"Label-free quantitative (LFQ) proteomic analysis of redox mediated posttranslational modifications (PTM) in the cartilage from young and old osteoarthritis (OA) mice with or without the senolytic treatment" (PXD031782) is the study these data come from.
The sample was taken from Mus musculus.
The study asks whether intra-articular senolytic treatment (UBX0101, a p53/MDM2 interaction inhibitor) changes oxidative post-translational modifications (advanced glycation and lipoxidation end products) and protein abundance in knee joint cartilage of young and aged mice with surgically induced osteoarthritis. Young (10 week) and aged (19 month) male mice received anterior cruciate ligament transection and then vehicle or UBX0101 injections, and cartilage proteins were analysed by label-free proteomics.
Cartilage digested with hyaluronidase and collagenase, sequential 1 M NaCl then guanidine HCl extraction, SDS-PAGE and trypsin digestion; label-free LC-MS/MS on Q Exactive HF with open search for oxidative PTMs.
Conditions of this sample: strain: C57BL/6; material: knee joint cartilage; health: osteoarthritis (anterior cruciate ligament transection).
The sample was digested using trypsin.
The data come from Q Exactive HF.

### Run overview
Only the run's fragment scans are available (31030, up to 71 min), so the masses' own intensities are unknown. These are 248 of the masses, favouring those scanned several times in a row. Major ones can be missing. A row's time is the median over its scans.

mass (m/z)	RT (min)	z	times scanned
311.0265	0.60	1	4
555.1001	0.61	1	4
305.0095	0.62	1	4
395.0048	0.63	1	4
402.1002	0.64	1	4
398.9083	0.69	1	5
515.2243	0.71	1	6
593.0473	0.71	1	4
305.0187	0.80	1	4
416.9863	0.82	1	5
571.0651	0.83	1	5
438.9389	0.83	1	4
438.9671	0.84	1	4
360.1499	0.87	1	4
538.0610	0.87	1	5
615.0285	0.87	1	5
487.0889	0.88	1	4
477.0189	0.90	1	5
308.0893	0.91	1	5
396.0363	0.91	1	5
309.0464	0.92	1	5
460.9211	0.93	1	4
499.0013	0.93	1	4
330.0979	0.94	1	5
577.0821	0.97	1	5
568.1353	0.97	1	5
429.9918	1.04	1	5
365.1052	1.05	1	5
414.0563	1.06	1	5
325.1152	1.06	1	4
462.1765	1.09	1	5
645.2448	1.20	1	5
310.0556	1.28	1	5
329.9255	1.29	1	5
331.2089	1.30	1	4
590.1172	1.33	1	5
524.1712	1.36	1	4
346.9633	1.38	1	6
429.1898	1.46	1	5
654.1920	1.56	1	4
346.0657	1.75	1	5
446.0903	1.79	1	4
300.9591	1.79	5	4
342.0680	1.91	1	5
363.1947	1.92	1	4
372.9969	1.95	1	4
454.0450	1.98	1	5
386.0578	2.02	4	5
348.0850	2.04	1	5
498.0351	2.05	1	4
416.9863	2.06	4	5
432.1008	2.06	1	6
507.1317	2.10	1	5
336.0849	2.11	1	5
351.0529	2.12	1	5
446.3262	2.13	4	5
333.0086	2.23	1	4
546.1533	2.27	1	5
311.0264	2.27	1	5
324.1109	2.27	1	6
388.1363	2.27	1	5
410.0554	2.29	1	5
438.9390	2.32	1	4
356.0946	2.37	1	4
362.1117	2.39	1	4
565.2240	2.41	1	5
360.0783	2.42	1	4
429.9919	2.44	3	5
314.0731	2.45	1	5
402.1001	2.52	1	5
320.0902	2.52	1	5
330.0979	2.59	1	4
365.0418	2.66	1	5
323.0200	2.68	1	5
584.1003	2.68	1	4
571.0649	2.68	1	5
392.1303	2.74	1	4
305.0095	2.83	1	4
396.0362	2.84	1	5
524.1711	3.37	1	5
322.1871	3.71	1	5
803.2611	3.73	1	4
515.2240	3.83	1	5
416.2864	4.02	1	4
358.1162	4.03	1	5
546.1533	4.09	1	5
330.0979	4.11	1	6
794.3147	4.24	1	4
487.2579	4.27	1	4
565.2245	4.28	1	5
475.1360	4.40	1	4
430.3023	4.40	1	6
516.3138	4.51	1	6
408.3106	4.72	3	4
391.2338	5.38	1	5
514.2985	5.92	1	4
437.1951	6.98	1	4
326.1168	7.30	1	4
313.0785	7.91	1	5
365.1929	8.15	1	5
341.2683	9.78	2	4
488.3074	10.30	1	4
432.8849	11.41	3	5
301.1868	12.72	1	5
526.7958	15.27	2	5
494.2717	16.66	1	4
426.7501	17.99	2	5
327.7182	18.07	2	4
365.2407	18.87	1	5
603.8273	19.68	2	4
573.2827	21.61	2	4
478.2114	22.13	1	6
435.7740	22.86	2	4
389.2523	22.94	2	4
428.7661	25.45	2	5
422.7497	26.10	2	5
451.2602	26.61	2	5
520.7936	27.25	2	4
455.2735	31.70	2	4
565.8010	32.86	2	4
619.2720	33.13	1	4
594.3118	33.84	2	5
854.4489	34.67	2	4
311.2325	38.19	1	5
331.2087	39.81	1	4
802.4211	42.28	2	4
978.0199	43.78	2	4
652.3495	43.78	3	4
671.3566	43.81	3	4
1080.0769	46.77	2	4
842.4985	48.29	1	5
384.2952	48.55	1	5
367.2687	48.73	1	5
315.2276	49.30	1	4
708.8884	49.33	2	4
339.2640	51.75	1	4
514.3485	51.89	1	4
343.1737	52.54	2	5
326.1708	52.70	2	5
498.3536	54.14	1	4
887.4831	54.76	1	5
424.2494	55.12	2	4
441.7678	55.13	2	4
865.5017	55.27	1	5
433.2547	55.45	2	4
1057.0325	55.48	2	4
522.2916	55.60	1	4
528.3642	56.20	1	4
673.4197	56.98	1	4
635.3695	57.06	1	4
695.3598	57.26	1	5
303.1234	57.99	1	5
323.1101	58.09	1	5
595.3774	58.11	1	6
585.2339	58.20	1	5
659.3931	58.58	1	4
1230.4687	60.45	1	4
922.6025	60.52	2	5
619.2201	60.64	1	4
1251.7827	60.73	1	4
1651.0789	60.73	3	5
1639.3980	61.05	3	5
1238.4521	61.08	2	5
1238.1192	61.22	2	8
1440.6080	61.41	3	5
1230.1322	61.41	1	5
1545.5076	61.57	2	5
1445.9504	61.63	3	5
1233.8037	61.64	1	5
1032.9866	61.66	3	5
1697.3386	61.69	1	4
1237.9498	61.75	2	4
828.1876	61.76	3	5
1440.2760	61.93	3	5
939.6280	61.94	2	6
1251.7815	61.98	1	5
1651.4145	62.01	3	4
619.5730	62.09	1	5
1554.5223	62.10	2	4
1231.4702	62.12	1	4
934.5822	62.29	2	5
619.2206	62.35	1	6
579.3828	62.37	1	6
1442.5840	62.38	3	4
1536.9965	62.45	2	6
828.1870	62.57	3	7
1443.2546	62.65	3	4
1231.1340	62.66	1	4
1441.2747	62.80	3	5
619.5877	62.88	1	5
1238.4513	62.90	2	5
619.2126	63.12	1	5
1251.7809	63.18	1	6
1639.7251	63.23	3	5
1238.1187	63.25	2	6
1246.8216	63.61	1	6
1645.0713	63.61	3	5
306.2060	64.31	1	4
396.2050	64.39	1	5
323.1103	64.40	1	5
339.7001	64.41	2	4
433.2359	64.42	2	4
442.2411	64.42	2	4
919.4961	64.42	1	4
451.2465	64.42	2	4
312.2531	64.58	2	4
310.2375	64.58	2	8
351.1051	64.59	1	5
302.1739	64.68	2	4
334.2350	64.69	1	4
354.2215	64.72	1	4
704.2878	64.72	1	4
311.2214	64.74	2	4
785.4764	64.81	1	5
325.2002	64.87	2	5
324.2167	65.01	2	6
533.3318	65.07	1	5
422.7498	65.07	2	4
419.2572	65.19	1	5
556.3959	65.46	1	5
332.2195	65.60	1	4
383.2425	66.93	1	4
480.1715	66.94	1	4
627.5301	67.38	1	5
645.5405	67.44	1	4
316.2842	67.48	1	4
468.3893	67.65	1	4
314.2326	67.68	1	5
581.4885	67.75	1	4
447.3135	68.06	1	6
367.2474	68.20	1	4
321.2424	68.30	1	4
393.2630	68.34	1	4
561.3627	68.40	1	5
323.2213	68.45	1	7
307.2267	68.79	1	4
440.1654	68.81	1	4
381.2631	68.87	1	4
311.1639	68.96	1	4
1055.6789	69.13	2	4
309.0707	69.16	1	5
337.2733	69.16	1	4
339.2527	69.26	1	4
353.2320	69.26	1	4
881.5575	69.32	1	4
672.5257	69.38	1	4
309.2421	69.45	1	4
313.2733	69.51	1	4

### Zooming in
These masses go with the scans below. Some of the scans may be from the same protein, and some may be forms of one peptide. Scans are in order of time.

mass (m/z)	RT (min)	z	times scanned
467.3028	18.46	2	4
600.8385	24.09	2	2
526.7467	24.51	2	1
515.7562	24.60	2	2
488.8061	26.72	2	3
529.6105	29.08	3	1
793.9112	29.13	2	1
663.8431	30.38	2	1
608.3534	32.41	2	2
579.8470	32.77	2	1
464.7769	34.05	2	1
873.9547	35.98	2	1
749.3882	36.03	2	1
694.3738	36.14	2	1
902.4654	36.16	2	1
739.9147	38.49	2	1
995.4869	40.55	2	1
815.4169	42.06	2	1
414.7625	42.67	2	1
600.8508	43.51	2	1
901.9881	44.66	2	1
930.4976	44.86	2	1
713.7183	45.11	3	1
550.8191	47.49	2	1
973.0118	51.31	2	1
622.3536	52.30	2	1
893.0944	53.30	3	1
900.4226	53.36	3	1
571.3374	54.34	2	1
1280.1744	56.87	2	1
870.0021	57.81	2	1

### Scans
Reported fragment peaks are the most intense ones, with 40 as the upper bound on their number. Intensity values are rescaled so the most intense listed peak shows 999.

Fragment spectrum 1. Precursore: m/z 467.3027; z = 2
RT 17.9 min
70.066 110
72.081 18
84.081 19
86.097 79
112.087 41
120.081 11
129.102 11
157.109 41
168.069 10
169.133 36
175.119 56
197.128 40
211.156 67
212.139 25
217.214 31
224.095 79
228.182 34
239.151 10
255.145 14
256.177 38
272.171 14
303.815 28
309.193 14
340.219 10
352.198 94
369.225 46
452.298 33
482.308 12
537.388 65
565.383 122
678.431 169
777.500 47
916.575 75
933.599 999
ID: RVPVIPPR - 99%
Peak assignments:
P immonium: 70.066
V immonium: 72.081
L/I immonium: 86.097
R-NH3 immonium: 112.087
y1-H2O: 157.109
y1: 175.119
a2: 228.182
b2-NH3: 239.151
y2-NH3: 255.145
b2: 256.177
y2: 272.171
y3-NH3: 352.198
y3: 369.225
b4: 452.298
y4: 482.308
a5: 537.388
b5: 565.383
y6: 678.431
y7: 777.500
p: 933.599

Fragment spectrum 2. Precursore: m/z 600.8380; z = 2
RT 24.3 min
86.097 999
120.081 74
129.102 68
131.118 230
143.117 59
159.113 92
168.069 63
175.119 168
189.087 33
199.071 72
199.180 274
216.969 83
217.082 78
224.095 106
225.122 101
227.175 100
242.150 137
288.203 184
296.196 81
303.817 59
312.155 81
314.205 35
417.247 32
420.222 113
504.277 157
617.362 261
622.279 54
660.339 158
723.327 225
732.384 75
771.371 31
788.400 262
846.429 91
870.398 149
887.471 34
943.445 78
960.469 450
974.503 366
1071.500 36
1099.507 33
ID: LISVQANVNSR - 99%
Peak assignments:
L/I immonium: 86.097
y1: 175.119
a2: 199.180
b2: 227.175
b3-H2O: 296.196
b3: 314.205
y6: 660.339
y7-NH3: 771.371
y7: 788.400
y8: 887.471
y9: 974.503

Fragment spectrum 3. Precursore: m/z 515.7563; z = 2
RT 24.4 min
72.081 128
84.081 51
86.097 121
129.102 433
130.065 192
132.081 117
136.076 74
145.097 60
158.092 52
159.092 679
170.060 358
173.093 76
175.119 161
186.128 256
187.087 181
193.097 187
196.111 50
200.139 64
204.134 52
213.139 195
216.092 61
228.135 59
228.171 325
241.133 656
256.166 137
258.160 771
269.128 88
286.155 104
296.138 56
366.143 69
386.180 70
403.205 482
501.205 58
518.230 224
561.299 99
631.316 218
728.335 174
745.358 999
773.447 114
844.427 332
ID: WVNLDNNR - 99%
Peak assignments:
V immonium: 72.081
L/I immonium: 86.097
y1-NH3: 158.092
W immonium: 159.092
y1: 175.119
internal NL-CO: 200.139
internal NL: 228.135
a2: 258.160
b2: 286.155
y3-NH3: 386.180
y3: 403.205
y4-NH3: 501.205
y4: 518.230
y5: 631.316
y6-NH3: 728.335
y6: 745.358
y7: 844.427

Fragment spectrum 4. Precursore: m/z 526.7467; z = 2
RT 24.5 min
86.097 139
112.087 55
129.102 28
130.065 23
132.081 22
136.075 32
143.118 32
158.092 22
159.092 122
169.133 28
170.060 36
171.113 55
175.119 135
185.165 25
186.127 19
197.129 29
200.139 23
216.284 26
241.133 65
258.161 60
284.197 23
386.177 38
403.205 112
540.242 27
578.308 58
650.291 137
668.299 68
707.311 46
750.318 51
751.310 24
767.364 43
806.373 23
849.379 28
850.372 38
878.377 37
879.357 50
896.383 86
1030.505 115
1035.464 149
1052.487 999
ID: unknown

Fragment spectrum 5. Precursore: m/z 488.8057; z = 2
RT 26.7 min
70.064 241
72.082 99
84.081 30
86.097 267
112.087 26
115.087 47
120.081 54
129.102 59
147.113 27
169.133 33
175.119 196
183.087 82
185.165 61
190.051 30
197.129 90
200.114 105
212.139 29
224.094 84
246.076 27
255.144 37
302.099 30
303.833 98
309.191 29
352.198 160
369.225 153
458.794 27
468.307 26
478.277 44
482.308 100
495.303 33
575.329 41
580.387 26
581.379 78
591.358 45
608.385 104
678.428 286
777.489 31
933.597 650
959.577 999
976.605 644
Against scan 1, the neutral mass is about 43.01 Da heavier. The peaks in common include scan 1's y1, y3, y4, y6 and y7. Moved by the same mass: that scan's b4 to 495.303, b5 to 608.385.
ID: [Carbamyl]-RVPVIPPR - 90%
Peak assignments:
P immonium: 70.064
V immonium: 72.082
L/I immonium: 86.097
R-NH3 immonium: 112.087
y1: 175.119
b1: 200.114
y2-NH3: 255.144
y3-NH3: 352.198
y3: 369.225
b4-NH3: 478.277
y4: 482.308
b4: 495.303
y5: 581.379
b5-NH3: 591.358
b5: 608.385
y6: 678.428
y7: 777.489
p: 976.605

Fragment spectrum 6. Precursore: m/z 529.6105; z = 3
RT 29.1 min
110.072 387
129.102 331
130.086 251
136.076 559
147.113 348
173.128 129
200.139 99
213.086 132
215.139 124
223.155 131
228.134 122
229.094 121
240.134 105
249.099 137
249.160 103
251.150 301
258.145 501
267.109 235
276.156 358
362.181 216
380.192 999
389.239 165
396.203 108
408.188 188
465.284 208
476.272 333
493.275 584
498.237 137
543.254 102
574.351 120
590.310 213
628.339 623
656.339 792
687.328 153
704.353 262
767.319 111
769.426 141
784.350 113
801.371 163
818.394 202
ID: LEHLYLNNNSIEK - 99%
Peak assignments:
H immonium: 110.072
y1-H2O: 129.102
y1-NH3: 130.086
Y immonium: 136.076
y1: 147.113
internal LN-CO: 200.139
a2: 215.139
internal HL-CO: 223.155
internal LN: 228.134
internal NN: 229.094
internal EH-H2O: 249.099
internal HL: 251.150
y2-H2O: 258.145
internal EH: 267.109
y2: 276.156
b3-H2O: 362.181
b3: 380.192
y3: 389.239
a4: 465.284
y4: 476.272
b4: 493.275
internal EHLY: 543.254
y5: 590.310
b5: 656.339
y6-NH3: 687.328
y6: 704.353
b6: 769.426
y7-NH3: 801.371
y7: 818.394

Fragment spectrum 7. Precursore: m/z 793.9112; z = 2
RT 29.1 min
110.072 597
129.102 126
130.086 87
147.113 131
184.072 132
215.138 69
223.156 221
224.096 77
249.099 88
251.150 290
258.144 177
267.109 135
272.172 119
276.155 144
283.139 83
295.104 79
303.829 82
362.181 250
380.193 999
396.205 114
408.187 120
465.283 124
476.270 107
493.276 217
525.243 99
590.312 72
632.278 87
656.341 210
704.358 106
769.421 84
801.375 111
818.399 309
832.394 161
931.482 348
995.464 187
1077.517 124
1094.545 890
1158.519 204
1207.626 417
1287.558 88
The same neutral mass as scan 6, at another charge and at about the same time. Shared peaks include that scan's b5, b6, y1, y2, y4, y5, y6 and y7.
ID: LEHLYLNNNSIEK - 99%
Peak assignments:
H immonium: 110.072
y1-H2O: 129.102
y1-NH3: 130.086
y1: 147.113
a2: 215.138
internal HL-CO: 223.156
internal EH-H2O: 249.099
internal HL: 251.150
y2-H2O: 258.144
internal EH: 267.109
y2: 276.155
b3-H2O: 362.181
b3: 380.193
a4: 465.283
y4: 476.270
b4: 493.276
y5: 590.312
b5: 656.341
y6: 704.358
b6: 769.421
y7-NH3: 801.375
y7: 818.399
y8: 931.482
y9-NH3: 1077.517
y9: 1094.545
y10: 1207.626

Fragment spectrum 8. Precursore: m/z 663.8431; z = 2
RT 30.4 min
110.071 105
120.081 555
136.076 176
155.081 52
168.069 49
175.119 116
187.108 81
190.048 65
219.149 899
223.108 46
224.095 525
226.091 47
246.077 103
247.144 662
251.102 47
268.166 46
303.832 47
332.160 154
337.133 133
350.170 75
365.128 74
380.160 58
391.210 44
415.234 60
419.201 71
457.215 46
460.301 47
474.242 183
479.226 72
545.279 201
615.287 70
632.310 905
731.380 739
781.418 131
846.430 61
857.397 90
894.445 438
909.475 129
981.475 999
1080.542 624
ID: FVVSYVSAGNQR - 99%
Peak assignments:
F immonium: 120.081
Y immonium: 136.076
y1: 175.119
internal VS: 187.108
a2: 219.149
internal SY-CO: 223.108
b2: 247.144
internal SY: 251.102
internal VSY-H2O: 332.160
internal VSY: 350.170
b4-H2O: 415.234
y4-NH3: 457.215
y4: 474.242
y5: 545.279
y6-NH3: 615.287
y6: 632.310
y7: 731.380
y8: 894.445
y9: 981.475
y10: 1080.542

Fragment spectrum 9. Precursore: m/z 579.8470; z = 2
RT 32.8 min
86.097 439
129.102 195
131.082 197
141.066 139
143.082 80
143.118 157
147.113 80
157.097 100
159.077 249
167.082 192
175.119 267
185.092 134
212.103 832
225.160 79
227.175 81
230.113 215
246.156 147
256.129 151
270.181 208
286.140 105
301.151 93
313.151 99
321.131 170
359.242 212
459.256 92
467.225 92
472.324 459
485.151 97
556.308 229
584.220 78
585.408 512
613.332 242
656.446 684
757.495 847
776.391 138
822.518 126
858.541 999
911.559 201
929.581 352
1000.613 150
ID: ASAATTAILIAR - 99%
Peak assignments:
L/I immonium: 86.097
a2: 131.082
b2-H2O: 141.066
internal AA: 143.082
b2: 159.077
y1: 175.119
b3-H2O: 212.103
internal IL: 227.175
b3: 230.113
y2: 246.156
b4: 301.151
y3: 359.242
y4: 472.324
y5: 585.408
y6: 656.446
y7: 757.495
y8: 858.541
y9: 929.581
y10: 1000.613

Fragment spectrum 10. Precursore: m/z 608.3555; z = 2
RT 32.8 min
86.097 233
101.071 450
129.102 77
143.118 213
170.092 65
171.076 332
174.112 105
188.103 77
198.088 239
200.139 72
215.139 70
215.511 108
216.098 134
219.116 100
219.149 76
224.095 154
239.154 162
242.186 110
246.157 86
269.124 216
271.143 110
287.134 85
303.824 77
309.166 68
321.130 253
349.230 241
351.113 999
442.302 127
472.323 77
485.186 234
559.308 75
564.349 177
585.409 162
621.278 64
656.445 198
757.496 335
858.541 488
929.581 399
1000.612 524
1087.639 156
Relative to scan 9, the neutral mass is about 57.02 Da heavier. Recurring here: scan 9's y2, y4, y5, y6, y7, y8, y9 and y10. Moved by the same mass: that scan's b2 to 216.098, b3 to 287.134.
ID: [Carbamidomethyl]-ASAATTAILIAR - 80%
Peak assignments:
L/I immonium: 86.097
a1: 101.071
a2: 188.103
b2-H2O: 198.088
b2: 216.098
y2: 246.157
b3-H2O: 269.124
b3: 287.134
y4: 472.323
y5: 585.409
y6: 656.445
y7: 757.496
y8: 858.541
y9: 929.581
y10: 1000.612
y11: 1087.639

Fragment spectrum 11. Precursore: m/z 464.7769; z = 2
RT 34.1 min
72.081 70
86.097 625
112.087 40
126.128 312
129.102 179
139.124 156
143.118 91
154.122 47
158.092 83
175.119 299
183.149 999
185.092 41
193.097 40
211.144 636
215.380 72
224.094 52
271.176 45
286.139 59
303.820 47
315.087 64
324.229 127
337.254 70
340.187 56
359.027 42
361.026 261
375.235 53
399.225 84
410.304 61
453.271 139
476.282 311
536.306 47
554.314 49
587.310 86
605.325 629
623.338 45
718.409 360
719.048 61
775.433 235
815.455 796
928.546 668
ID: LPLEVTTR - 80%
Peak assignments:
V immonium: 72.081
L/I immonium: 86.097
R-NH3 immonium: 112.087
y1-NH3: 158.092
y1: 175.119
a2: 183.149
b2: 211.144
b3: 324.229
internal PLE: 340.187
y7-H2O^2: 399.225
b4: 453.271
y4: 476.282
y5-H2O: 587.310
y5: 605.325
y6: 718.409
y7: 815.455
p: 928.546

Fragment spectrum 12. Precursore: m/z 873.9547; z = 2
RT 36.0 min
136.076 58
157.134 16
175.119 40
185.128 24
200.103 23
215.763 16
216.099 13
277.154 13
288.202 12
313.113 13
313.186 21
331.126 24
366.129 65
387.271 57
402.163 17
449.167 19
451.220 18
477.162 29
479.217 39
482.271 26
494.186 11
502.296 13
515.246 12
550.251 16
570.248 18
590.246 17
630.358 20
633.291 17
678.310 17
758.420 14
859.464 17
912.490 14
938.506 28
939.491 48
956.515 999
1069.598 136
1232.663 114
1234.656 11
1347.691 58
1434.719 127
ID: IAQSDYIPTQQDVLR - 99%
Peak assignments:
Y immonium: 136.076
a2: 157.134
y1: 175.119
b2: 185.128
internal AQ: 200.103
internal QS: 216.099
internal YI: 277.154
y2: 288.202
internal QSD-H2O: 313.113
b3: 313.186
internal QSD: 331.126
internal SDY: 366.129
y3: 387.271
internal AQSD: 402.163
internal SDYI: 479.217
internal QSDY: 494.186
y4: 502.296
b5: 515.246
internal PTQQD: 570.248
y5: 630.358
b6: 678.310
y6: 758.420
y7: 859.464
y8-H2O: 938.506
y8-NH3: 939.491
y8: 956.515
y9: 1069.598
y10: 1232.663
y11: 1347.691
y12: 1434.719

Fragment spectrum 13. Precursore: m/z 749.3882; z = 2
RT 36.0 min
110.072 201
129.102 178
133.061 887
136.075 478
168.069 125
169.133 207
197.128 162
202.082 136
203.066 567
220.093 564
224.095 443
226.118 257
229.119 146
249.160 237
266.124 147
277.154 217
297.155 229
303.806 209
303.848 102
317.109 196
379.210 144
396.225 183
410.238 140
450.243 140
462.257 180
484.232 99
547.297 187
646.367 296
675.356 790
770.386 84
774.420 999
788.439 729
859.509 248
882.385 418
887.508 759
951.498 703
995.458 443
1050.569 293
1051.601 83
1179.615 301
ID: VPQAIHQLYLDSN - 99%
Peak assignments:
H immonium: 110.072
y1: 133.061
Y immonium: 136.075
a2: 169.133
b2: 197.128
y2-H2O: 202.082
y2-NH3: 203.066
y2: 220.093
internal PQ: 226.118
internal LD: 229.119
internal LY-CO: 249.160
internal HQ: 266.124
internal LY: 277.154
internal PQA: 297.155
y3-H2O: 317.109
internal IHQ: 379.210
b4: 396.225
internal PQAI: 410.238
internal QAIH: 450.243
internal PQAIH: 547.297
b6: 646.367
internal PQAIHQ: 675.356
b7: 774.420
a8: 859.509
b8: 887.508
b9: 1050.569

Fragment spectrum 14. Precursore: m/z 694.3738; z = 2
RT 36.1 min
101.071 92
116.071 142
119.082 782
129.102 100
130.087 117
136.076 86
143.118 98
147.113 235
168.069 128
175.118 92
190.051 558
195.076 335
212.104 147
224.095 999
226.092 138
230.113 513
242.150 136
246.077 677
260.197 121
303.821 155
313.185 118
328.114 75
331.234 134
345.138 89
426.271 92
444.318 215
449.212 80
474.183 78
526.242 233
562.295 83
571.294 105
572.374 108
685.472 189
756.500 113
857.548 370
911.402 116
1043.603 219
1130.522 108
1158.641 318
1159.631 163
ID: TQDGETALQLAIK - 99%
Peak assignments:
Q immonium: 101.071
y1-H2O: 129.102
y1-NH3: 130.087
y1: 147.113
b2-H2O: 212.104
b2: 230.113
y2: 260.197
internal ALQ: 313.185
b3-NH3: 328.114
y3: 331.234
b3: 345.138
internal ALQL: 426.271
y4: 444.318
y5: 572.374
y6: 685.472
y7: 756.500
y8: 857.548
y10: 1043.603
y11: 1158.641

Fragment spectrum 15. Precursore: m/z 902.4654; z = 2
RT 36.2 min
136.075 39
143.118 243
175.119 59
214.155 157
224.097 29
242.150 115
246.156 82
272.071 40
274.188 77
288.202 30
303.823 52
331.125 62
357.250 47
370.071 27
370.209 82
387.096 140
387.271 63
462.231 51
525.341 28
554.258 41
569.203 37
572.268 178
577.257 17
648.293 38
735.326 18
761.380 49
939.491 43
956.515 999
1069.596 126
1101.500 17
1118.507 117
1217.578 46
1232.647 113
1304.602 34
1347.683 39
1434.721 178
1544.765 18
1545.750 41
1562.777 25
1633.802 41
Compared with scan 12, the neutral mass is about 57.02 Da heavier. Shared peaks include scan 12's y1, y2, y3, y8, y9, y10, y11 and y12. Moved by the same mass: that scan's b2 to 242.150, b3 to 370.209, b5 to 572.268, b6 to 735.326.
ID: [Carbamidomethyl]-IAQSDYIPTQQDVLR - 85%
Peak assignments:
Y immonium: 136.075
a1: 143.118
y1: 175.119
a2: 214.155
b2: 242.150
y2: 288.202
internal QSD: 331.125
b3: 370.209
y3: 387.271
b5-H2O: 554.258
b5: 572.268
b6: 735.326
y8-NH3: 939.491
y8: 956.515
y9: 1069.596
y10: 1232.647
y11: 1347.683
y12: 1434.721
y13-H2O: 1544.765
y13-NH3: 1545.750
y13: 1562.777
y14: 1633.802

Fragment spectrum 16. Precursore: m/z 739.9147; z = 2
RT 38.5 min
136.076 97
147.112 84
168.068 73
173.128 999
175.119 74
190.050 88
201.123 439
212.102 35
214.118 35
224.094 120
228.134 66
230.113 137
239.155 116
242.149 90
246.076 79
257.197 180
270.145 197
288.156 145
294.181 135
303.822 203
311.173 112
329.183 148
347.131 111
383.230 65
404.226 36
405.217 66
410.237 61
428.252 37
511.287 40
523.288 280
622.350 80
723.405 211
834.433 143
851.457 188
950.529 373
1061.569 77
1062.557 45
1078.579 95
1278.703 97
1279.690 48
ID: TVSLQVQTVTQFK - 99%
Peak assignments:
y1: 147.112
a2: 173.128
b2: 201.123
internal QT-H2O: 212.102
internal QV: 228.134
internal QT: 230.113
internal LQ: 242.149
b3-H2O: 270.145
b3: 288.156
y2: 294.181
internal SLQ-H2O: 311.173
internal SLQ: 329.183
b4-H2O: 383.230
y3-H2O: 404.226
y3-NH3: 405.217
internal VSLQ: 428.252
b5-H2O: 511.287
y4: 523.288
y5: 622.350
y6: 723.405
y7-NH3: 834.433
y7: 851.457
y8: 950.529
y9-NH3: 1061.569
y9: 1078.579
y11: 1278.703

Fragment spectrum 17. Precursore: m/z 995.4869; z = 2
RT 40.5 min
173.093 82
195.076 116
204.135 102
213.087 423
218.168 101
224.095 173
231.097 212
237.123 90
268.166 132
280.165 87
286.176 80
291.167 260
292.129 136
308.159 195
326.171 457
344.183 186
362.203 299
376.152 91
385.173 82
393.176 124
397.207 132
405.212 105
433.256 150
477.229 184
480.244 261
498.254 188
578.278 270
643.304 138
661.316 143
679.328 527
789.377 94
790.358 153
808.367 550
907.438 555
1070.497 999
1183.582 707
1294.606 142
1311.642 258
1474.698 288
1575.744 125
ID: ETIATYQLYVETTDASGK - 99%
Peak assignments:
internal AT: 173.093
y2: 204.135
b2-H2O: 213.087
b2: 231.097
internal TIA-H2O: 268.166
internal TIA: 286.176
y3: 291.167
internal YQ: 292.129
b3-H2O: 326.171
b3: 344.183
y4: 362.203
internal TYQ: 393.176
b4-H2O: 397.207
internal YQL: 405.212
y5: 477.229
b5-H2O: 498.254
y6: 578.278
b6-H2O: 661.316
b6: 679.328
b7-H2O: 789.377
b7-NH3: 790.358
y8: 808.367
y9: 907.438
y10: 1070.497
y11: 1183.582
b11-NH3: 1294.606
b11: 1311.642
y13: 1474.698
y14: 1575.744

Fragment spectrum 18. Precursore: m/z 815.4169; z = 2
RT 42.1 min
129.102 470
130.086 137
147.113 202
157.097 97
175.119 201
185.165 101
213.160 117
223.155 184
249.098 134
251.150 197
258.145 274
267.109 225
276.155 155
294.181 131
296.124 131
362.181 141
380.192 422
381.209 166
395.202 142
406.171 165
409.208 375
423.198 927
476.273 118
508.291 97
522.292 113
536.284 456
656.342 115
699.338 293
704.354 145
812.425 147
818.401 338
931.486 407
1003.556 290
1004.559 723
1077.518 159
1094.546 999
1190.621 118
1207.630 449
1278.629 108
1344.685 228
Compared with scan 6, this peptide measures about 43.01 Da heavier. Shared peaks include scan 6's y1, y2, y4, y6 and y7. Moved by the same mass: scan 6's b3 to 423.198, b4 to 536.284, b5 to 699.338, b6 to 812.425.
ID: [Carbamyl]-LEHLYLNNNSIEK - 90%
Peak assignments:
a1: 129.102
y1-NH3: 130.086
y1: 147.113
b1: 157.097
internal HL-CO: 223.155
internal EH-H2O: 249.098
internal HL: 251.150
a2: 258.145
internal EH: 267.109
y2: 276.155
internal EHL-H2O: 362.181
internal EHL: 380.192
a3: 395.202
b3: 423.198
y4: 476.273
b4: 536.284
b5: 699.338
y6: 704.354
b6: 812.425
y7: 818.401
y8: 931.486
y9-NH3: 1077.518
y9: 1094.546
y10-NH3: 1190.621
y10: 1207.630
y11: 1344.685

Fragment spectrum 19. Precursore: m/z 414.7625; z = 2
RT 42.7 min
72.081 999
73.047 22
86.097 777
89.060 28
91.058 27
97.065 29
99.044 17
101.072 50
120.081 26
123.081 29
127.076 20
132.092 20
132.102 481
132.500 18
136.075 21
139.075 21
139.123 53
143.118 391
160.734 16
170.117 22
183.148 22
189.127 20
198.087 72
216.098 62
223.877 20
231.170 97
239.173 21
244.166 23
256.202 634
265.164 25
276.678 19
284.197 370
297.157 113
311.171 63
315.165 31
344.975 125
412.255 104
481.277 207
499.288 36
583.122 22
ID: [Carbamidomethyl]-LLQSVVI - 60%
Peak assignments:
V immonium: 72.081
L/I immonium: 86.097
Q immonium: 101.072
y1: 132.102
a1: 143.118
internal QS-H2O: 198.087
internal QS: 216.098
y2: 231.170
a2: 256.202
b2: 284.197
internal QSV-H2O: 297.157
internal QSV: 315.165
b3: 412.255
b4-H2O: 481.277
b4: 499.288

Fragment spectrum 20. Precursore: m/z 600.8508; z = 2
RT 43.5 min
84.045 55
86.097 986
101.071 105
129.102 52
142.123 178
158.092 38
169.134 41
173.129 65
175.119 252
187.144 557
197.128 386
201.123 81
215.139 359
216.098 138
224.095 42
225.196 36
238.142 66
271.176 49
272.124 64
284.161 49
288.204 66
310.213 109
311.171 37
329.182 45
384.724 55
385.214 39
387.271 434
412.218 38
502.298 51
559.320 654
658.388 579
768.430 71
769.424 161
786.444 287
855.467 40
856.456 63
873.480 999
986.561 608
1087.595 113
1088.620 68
ID: ITLSQVGDVLR - 99%
Peak assignments:
Q-NH3 immonium: 84.045
L/I immonium: 86.097
Q immonium: 101.071
y1-NH3: 158.092
internal LS-CO: 173.129
y1: 175.119
a2: 187.144
b2-H2O: 197.128
internal LS: 201.123
b2: 215.139
internal SQ: 216.098
y2-NH3: 271.176
internal VGD: 272.124
y2: 288.204
b3-H2O: 310.213
internal LSQ-H2O: 311.171
internal LSQ: 329.182
y7-H2O^2: 384.724
y7-NH3^2: 385.214
y3: 387.271
y4: 502.298
y5: 559.320
y6: 658.388
y7-H2O: 768.430
y7-NH3: 769.424
y7: 786.444
y8-H2O: 855.467
y8-NH3: 856.456
y8: 873.480
y9: 986.561

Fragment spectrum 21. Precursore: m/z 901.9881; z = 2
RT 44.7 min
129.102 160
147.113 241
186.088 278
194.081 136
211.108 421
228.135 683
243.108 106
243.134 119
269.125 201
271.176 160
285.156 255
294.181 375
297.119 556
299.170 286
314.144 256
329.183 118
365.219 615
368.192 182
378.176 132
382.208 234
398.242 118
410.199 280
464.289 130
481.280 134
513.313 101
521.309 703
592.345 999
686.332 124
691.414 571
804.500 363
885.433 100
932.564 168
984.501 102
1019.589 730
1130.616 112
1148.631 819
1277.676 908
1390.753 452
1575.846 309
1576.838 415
ID: VQGGALEESQLVAGVAFK - 99%
Peak assignments:
y1-H2O: 129.102
y1: 147.113
internal QG: 186.088
b2-NH3: 211.108
b2: 228.135
internal QGG: 243.108
internal LE: 243.134
b3: 285.156
y2: 294.181
internal GGAL: 299.170
internal QGGA: 314.144
internal SQL: 329.183
y3: 365.219
y4: 464.289
y5: 521.309
y6: 592.345
y7: 691.414
y8: 804.500
y9: 932.564
y10: 1019.589
y11-H2O: 1130.616
y11: 1148.631
y12: 1277.676
y13: 1390.753
y16: 1575.846
y16+i: 1576.838

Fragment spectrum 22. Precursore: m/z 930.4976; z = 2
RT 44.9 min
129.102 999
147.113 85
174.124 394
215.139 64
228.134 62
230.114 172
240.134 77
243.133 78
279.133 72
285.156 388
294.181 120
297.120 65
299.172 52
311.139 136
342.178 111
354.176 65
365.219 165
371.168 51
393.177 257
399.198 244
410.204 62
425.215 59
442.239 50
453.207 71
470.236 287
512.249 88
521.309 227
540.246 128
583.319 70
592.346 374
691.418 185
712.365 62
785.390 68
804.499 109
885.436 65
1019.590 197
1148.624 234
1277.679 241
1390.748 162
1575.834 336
Against scan 21, this peptide measures about 57.02 Da heavier. Shared peaks include that scan's y6, y7, y8, y10, y11, y12, y13 and y16. Shifted by that mass: scan 21's b2 to 285.156, b3 to 342.178.
ID: [Carbamidomethyl]-VQGGALEESQLVAGVAFK - 65%
Peak assignments:
a1: 129.102
y1: 147.113
internal LE-CO: 215.139
internal VAG: 228.134
internal LE: 243.133
b2: 285.156
y2: 294.181
internal GGAL: 299.172
b3: 342.178
y3: 365.219
b4: 399.198
a5: 442.239
b5-NH3: 453.207
b5: 470.236
y5: 521.309
b6: 583.319
y6: 592.346
y7: 691.418
b7: 712.365
y8: 804.499
y10: 1019.590
y11: 1148.624
y12: 1277.679
y13: 1390.748
y16: 1575.834

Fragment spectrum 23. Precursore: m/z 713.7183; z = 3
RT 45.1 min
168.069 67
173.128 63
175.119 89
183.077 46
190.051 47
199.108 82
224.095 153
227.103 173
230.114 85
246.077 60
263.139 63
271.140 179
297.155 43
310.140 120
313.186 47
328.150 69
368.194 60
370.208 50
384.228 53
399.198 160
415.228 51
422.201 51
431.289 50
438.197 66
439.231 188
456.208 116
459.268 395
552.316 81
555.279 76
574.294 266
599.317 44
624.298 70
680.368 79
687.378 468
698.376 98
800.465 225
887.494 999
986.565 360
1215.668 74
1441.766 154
ID: AQALQSVPETQVSILDNGLR - 99%
Peak assignments:
y1: 175.119
b2-NH3: 183.077
internal PE-CO: 199.108
internal PE: 227.103
internal TQ: 230.114
b3: 271.140
internal PET-H2O: 310.140
internal QAL: 313.186
internal PET: 328.150
b4: 384.228
internal PETQ: 456.208
y4: 459.268
internal PETQV: 555.279
y5: 574.294
b6: 599.317
b7-H2O: 680.368
y6: 687.378
y7: 800.465
y8: 887.494
y9: 986.565
y11: 1215.668
y13: 1441.766

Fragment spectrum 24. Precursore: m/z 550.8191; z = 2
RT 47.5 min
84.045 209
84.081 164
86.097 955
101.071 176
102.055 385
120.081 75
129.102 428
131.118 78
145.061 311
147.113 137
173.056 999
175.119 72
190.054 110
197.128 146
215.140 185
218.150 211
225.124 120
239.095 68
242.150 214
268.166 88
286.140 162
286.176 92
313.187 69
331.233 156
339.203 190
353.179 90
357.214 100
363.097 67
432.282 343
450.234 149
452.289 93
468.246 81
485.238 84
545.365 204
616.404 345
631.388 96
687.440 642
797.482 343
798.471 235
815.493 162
ID: [Carbamyl]-EIQAALTLAK - 90%
Peak assignments:
E-H2O immonium: 84.045
K-NH3 immonium: 84.081
L/I immonium: 86.097
Q immonium: 101.071
E immonium: 102.055
y1-H2O: 129.102
a1: 145.061
y1: 147.113
b1: 173.056
internal LT-H2O: 197.128
internal LT: 215.140
y2: 218.150
internal IQ: 242.150
internal ALT-H2O: 268.166
b2: 286.140
internal ALT: 286.176
internal IQA: 313.187
y3: 331.233
internal AALT: 357.214
y4: 432.282
b4: 485.238
y5: 545.365
y6: 616.404
y7: 687.440
y8-H2O: 797.482
y8-NH3: 798.471
y8: 815.493

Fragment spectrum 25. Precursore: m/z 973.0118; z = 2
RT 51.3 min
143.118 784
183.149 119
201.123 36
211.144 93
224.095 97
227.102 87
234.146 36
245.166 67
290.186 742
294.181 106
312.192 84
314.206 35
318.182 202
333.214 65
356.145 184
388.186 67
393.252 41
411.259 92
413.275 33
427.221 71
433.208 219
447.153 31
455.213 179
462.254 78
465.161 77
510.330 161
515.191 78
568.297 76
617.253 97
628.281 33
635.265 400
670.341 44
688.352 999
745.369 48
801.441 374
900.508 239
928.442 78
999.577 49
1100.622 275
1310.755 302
ID: [Carbamidomethyl]-LFDSDPITVVLPEEVSK - 75%
Peak assignments:
a1: 143.118
internal PI-CO: 183.149
internal TV: 201.123
internal PI: 211.144
internal PE: 227.102
y2: 234.146
a2: 290.186
internal PIT-H2O: 294.181
internal PIT: 312.192
internal ITV: 314.206
b2: 318.182
y3: 333.214
internal PEE: 356.145
internal PITV: 411.259
internal ITVV: 413.275
internal DPIT: 427.221
b3: 433.208
internal PEEV: 455.213
y4: 462.254
internal FDSD: 465.161
internal PITVV: 510.330
b5-H2O: 617.253
b5: 635.265
y6-H2O: 670.341
y6: 688.352
y7: 801.441
y8: 900.508
b8-H2O: 928.442
y9: 999.577
y10: 1100.622
y12: 1310.755

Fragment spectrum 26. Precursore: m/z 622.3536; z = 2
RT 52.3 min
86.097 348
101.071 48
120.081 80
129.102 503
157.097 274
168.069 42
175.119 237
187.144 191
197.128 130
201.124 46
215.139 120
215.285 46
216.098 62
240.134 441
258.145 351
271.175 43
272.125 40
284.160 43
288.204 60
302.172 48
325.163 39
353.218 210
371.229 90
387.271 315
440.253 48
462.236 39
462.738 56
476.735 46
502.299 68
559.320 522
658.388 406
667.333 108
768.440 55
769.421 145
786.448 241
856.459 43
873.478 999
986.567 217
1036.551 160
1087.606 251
Relative to scan 20, the neutral mass is about 43.01 Da heavier. Recurring here: that scan's y2, y3, y4, y5, y6, y7, y8 and y9. Shifted by that mass: that scan's b2 to 258.145.
ID: [Carbamyl]-ITLSQVGDVLR - 90%
Peak assignments:
L/I immonium: 86.097
Q immonium: 101.071
a1: 129.102
b1: 157.097
y1: 175.119
internal TL-CO: 187.144
internal TL-H2O: 197.128
internal LS: 201.124
internal TL: 215.139
internal SQ: 216.098
b2-H2O: 240.134
b2: 258.145
y2-NH3: 271.175
internal VGD: 272.125
internal TLS-H2O: 284.160
y2: 288.204
internal TLS: 302.172
b3-H2O: 353.218
b3: 371.229
y3: 387.271
b4-H2O: 440.253
y4: 502.299
y5: 559.320
y6: 658.388
y7-H2O: 768.440
y7-NH3: 769.421
y7: 786.448
y8-NH3: 856.459
y8: 873.478
y9: 986.567
y10: 1087.606

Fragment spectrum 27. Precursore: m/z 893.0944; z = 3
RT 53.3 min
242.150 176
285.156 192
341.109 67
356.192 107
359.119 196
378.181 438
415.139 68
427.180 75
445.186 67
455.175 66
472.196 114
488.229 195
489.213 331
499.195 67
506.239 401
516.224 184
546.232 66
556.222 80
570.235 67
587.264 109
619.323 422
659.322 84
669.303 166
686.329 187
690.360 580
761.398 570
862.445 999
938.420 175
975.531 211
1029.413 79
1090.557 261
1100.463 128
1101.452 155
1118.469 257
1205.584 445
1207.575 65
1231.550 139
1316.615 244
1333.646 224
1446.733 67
ID: AVNAC[Carbamidomethyl]GINC[Carbamidomethyl]SALLQDDITAAIQC[Carbamidomethyl]AK - 99%
Peak assignments:
internal LQ: 242.150
b3: 285.156
b4: 356.192
internal QDD: 359.119
y3: 378.181
internal VNAC[Carbamidomethyl]: 445.186
y4-H2O: 488.229
y4-NH3: 489.213
b5-NH3: 499.195
y4: 506.239
b5: 516.224
b6-NH3: 556.222
y5: 619.323
b7-NH3: 669.303
b7: 686.329
y6: 690.360
y7: 761.398
y8: 862.445
y9: 975.531
y10: 1090.557
b11-H2O: 1100.463
b11-NH3: 1101.452
b11: 1118.469
y11: 1205.584
b12: 1231.550
y12-NH3: 1316.615
y12: 1333.646
y13: 1446.733

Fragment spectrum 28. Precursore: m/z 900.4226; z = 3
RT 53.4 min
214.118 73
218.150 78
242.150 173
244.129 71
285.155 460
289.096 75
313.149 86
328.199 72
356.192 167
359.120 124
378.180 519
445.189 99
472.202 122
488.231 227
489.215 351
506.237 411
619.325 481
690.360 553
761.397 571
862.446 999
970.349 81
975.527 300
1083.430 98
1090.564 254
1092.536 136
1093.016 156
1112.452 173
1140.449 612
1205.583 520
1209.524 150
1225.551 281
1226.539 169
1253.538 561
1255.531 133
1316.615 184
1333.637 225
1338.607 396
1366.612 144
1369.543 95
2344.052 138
ID: none found

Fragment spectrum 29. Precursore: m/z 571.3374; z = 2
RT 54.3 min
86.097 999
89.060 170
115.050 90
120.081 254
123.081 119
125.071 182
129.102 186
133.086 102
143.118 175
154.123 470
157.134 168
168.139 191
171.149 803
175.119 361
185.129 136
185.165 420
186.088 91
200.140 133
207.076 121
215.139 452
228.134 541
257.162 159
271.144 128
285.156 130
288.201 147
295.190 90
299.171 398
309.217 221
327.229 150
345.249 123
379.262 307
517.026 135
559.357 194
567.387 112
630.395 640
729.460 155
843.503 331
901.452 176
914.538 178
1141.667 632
ID: [Carbamyl]-ALANVATVLAR - 85%
Peak assignments:
L/I immonium: 86.097
b1: 115.050
y1: 175.119
a2: 200.140
b2: 228.134
internal ANV: 285.156
b3: 299.171
y5: 559.357
y6: 630.395
y7: 729.460
y8: 843.503
y9: 914.538
p: 1141.667

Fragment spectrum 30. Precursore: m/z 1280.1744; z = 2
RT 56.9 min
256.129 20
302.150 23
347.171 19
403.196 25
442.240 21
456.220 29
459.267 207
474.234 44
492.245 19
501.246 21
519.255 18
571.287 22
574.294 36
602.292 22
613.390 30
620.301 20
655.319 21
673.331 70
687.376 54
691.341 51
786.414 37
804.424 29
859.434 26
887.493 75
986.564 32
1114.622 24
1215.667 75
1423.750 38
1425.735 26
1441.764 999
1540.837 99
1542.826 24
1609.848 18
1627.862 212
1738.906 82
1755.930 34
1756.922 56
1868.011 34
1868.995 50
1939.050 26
Relative to scan 23, the neutral mass is about 420.20 Da heavier. Recurring here: scan 23's y4, y5, y6, y8, y9, y11 and y13. Moved by the same mass: scan 23's b3 to 691.341 (b7 here), b4 to 804.424 (b8 here).
ID: TATFAQALQSVPETQVSILDNGLR - 99%
Peak assignments:
b3-H2O: 256.129
internal FAQ: 347.171
b4-H2O: 403.196
y4-NH3: 442.240
y4: 459.267
b5-H2O: 474.234
b5: 492.245
y5: 574.294
b6-H2O: 602.292
b6: 620.301
b7-H2O: 673.331
y6: 687.376
b7: 691.341
b8-H2O: 786.414
b8: 804.424
y8: 887.493
y9: 986.564
y10: 1114.622
y11: 1215.667
y13-H2O: 1423.750
y13: 1441.764
y14: 1540.837
y15-H2O: 1609.848
y15: 1627.862
y16-NH3: 1738.906
y16: 1755.930
y16+i: 1756.922
y17: 1868.995

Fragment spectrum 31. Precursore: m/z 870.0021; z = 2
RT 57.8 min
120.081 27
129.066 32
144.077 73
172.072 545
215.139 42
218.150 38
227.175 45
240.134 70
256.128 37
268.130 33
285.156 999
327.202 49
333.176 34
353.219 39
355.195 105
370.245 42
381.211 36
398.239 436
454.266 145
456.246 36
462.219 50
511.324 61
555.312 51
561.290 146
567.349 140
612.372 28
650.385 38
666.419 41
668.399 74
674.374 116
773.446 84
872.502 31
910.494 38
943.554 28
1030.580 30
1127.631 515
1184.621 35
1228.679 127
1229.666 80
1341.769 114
ID: [Carbamyl]-QLLLTPSAVVIVEDAK - 90%
Peak assignments:
a1: 144.077
b1: 172.072
internal LT: 215.139
y2: 218.150
internal LL: 227.175
internal PSA: 256.128
b2-NH3: 268.130
b2: 285.156
y3: 333.176
internal PSAV: 355.195
a3: 370.245
b3-NH3: 381.211
b3: 398.239
internal PSAVV: 454.266
y4: 462.219
b4: 511.324
y11-H2O^2: 555.312
y5: 561.290
internal PSAVVI: 567.349
b5: 612.372
y6: 674.374
y7: 773.446
y8: 872.502
y9: 943.554
y10: 1030.580
y11: 1127.631
y12: 1228.679
y13: 1341.769

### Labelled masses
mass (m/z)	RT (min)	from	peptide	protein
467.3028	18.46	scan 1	RVPVIPPR	Prelp
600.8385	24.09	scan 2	LISVQANVNSR	Ankfy1
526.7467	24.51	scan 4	unknown	-
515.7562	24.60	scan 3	WVNLDNNR	Prelp
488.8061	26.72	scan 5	[Carbamyl]-RVPVIPPR	Prelp
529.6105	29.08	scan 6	LEHLYLNNNSIEK	Prelp
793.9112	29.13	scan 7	LEHLYLNNNSIEK	Prelp
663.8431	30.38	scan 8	FVVSYVSAGNQR	Tnxb
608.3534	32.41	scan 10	[Carbamidomethyl]-ASAATTAILIAR (uncertain)	Serpine2, if the peptide is right
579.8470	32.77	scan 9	ASAATTAILIAR	Serpine2
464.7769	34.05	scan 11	LPLEVTTR (uncertain)	-
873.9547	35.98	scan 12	IAQSDYIPTQQDVLR	Gnai2
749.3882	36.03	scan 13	VPQAIHQLYLDSN	Prelp
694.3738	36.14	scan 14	TQDGETALQLAIK	Ankfy1
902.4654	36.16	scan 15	[Carbamidomethyl]-IAQSDYIPTQQDVLR	Gnai2
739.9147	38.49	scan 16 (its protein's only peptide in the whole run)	TVSLQVQTVTQFK	Naaladl2 (rests on one peptide)
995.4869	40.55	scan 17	ETIATYQLYVETTDASGK	Cdh13
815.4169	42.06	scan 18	[Carbamyl]-LEHLYLNNNSIEK	Prelp
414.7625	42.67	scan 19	[Carbamidomethyl]-LLQSVVI (uncertain)	Prelp (or a close relative), if the peptide is right
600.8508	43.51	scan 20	ITLSQVGDVLR	Myl1
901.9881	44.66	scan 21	VQGGALEESQLVAGVAFK	Cct7
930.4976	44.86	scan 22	[Carbamidomethyl]-VQGGALEESQLVAGVAFK (uncertain)	Cct7, if the peptide is right
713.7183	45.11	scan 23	AQALQSVPETQVSILDNGLR	Uqcrc1
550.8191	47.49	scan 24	[Carbamyl]-EIQAALTLAK	Hsd17b10
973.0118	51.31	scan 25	[Carbamidomethyl]-LFDSDPITVVLPEEVSK (uncertain)	Clu, if the peptide is right
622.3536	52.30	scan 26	[Carbamyl]-ITLSQVGDVLR	Myl1
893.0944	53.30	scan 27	AVNAC[Carbamidomethyl]GINC[Carbamidomethyl]SALLQDDITAAIQC[Carbamidomethyl]AK	Lyz2
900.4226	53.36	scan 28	unknown	-
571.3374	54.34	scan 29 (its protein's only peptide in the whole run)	[Carbamyl]-ALANVATVLAR	Ncstn (rests on one peptide)
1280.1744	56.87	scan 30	TATFAQALQSVPETQVSILDNGLR	Uqcrc1
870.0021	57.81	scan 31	[Carbamyl]-QLLLTPSAVVIVEDAK	Myo1c

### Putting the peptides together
- Scans 1, 3, 5, 6, 7, 13 and 18: 4 peptides of Prolargin (Prelp, Q9JK53). These scans cover residues 92-99, 126-133, 236-248 and 309-321 of its 378 residues. Scan 19 may belong here too.
- Scans 2 and 14: 2 peptides of Rabankyrin-5 (Ankfy1, Q810B6). These scans cover residues 652-664 and 890-900 of its 1169 residues.
- Scans 23 and 30: 2 peptides of Cytochrome b-c1 complex subunit 1, mitochondrial (Uqcrc1, Q9CZ13). These scans cover residues 35-58 of its 480 residues.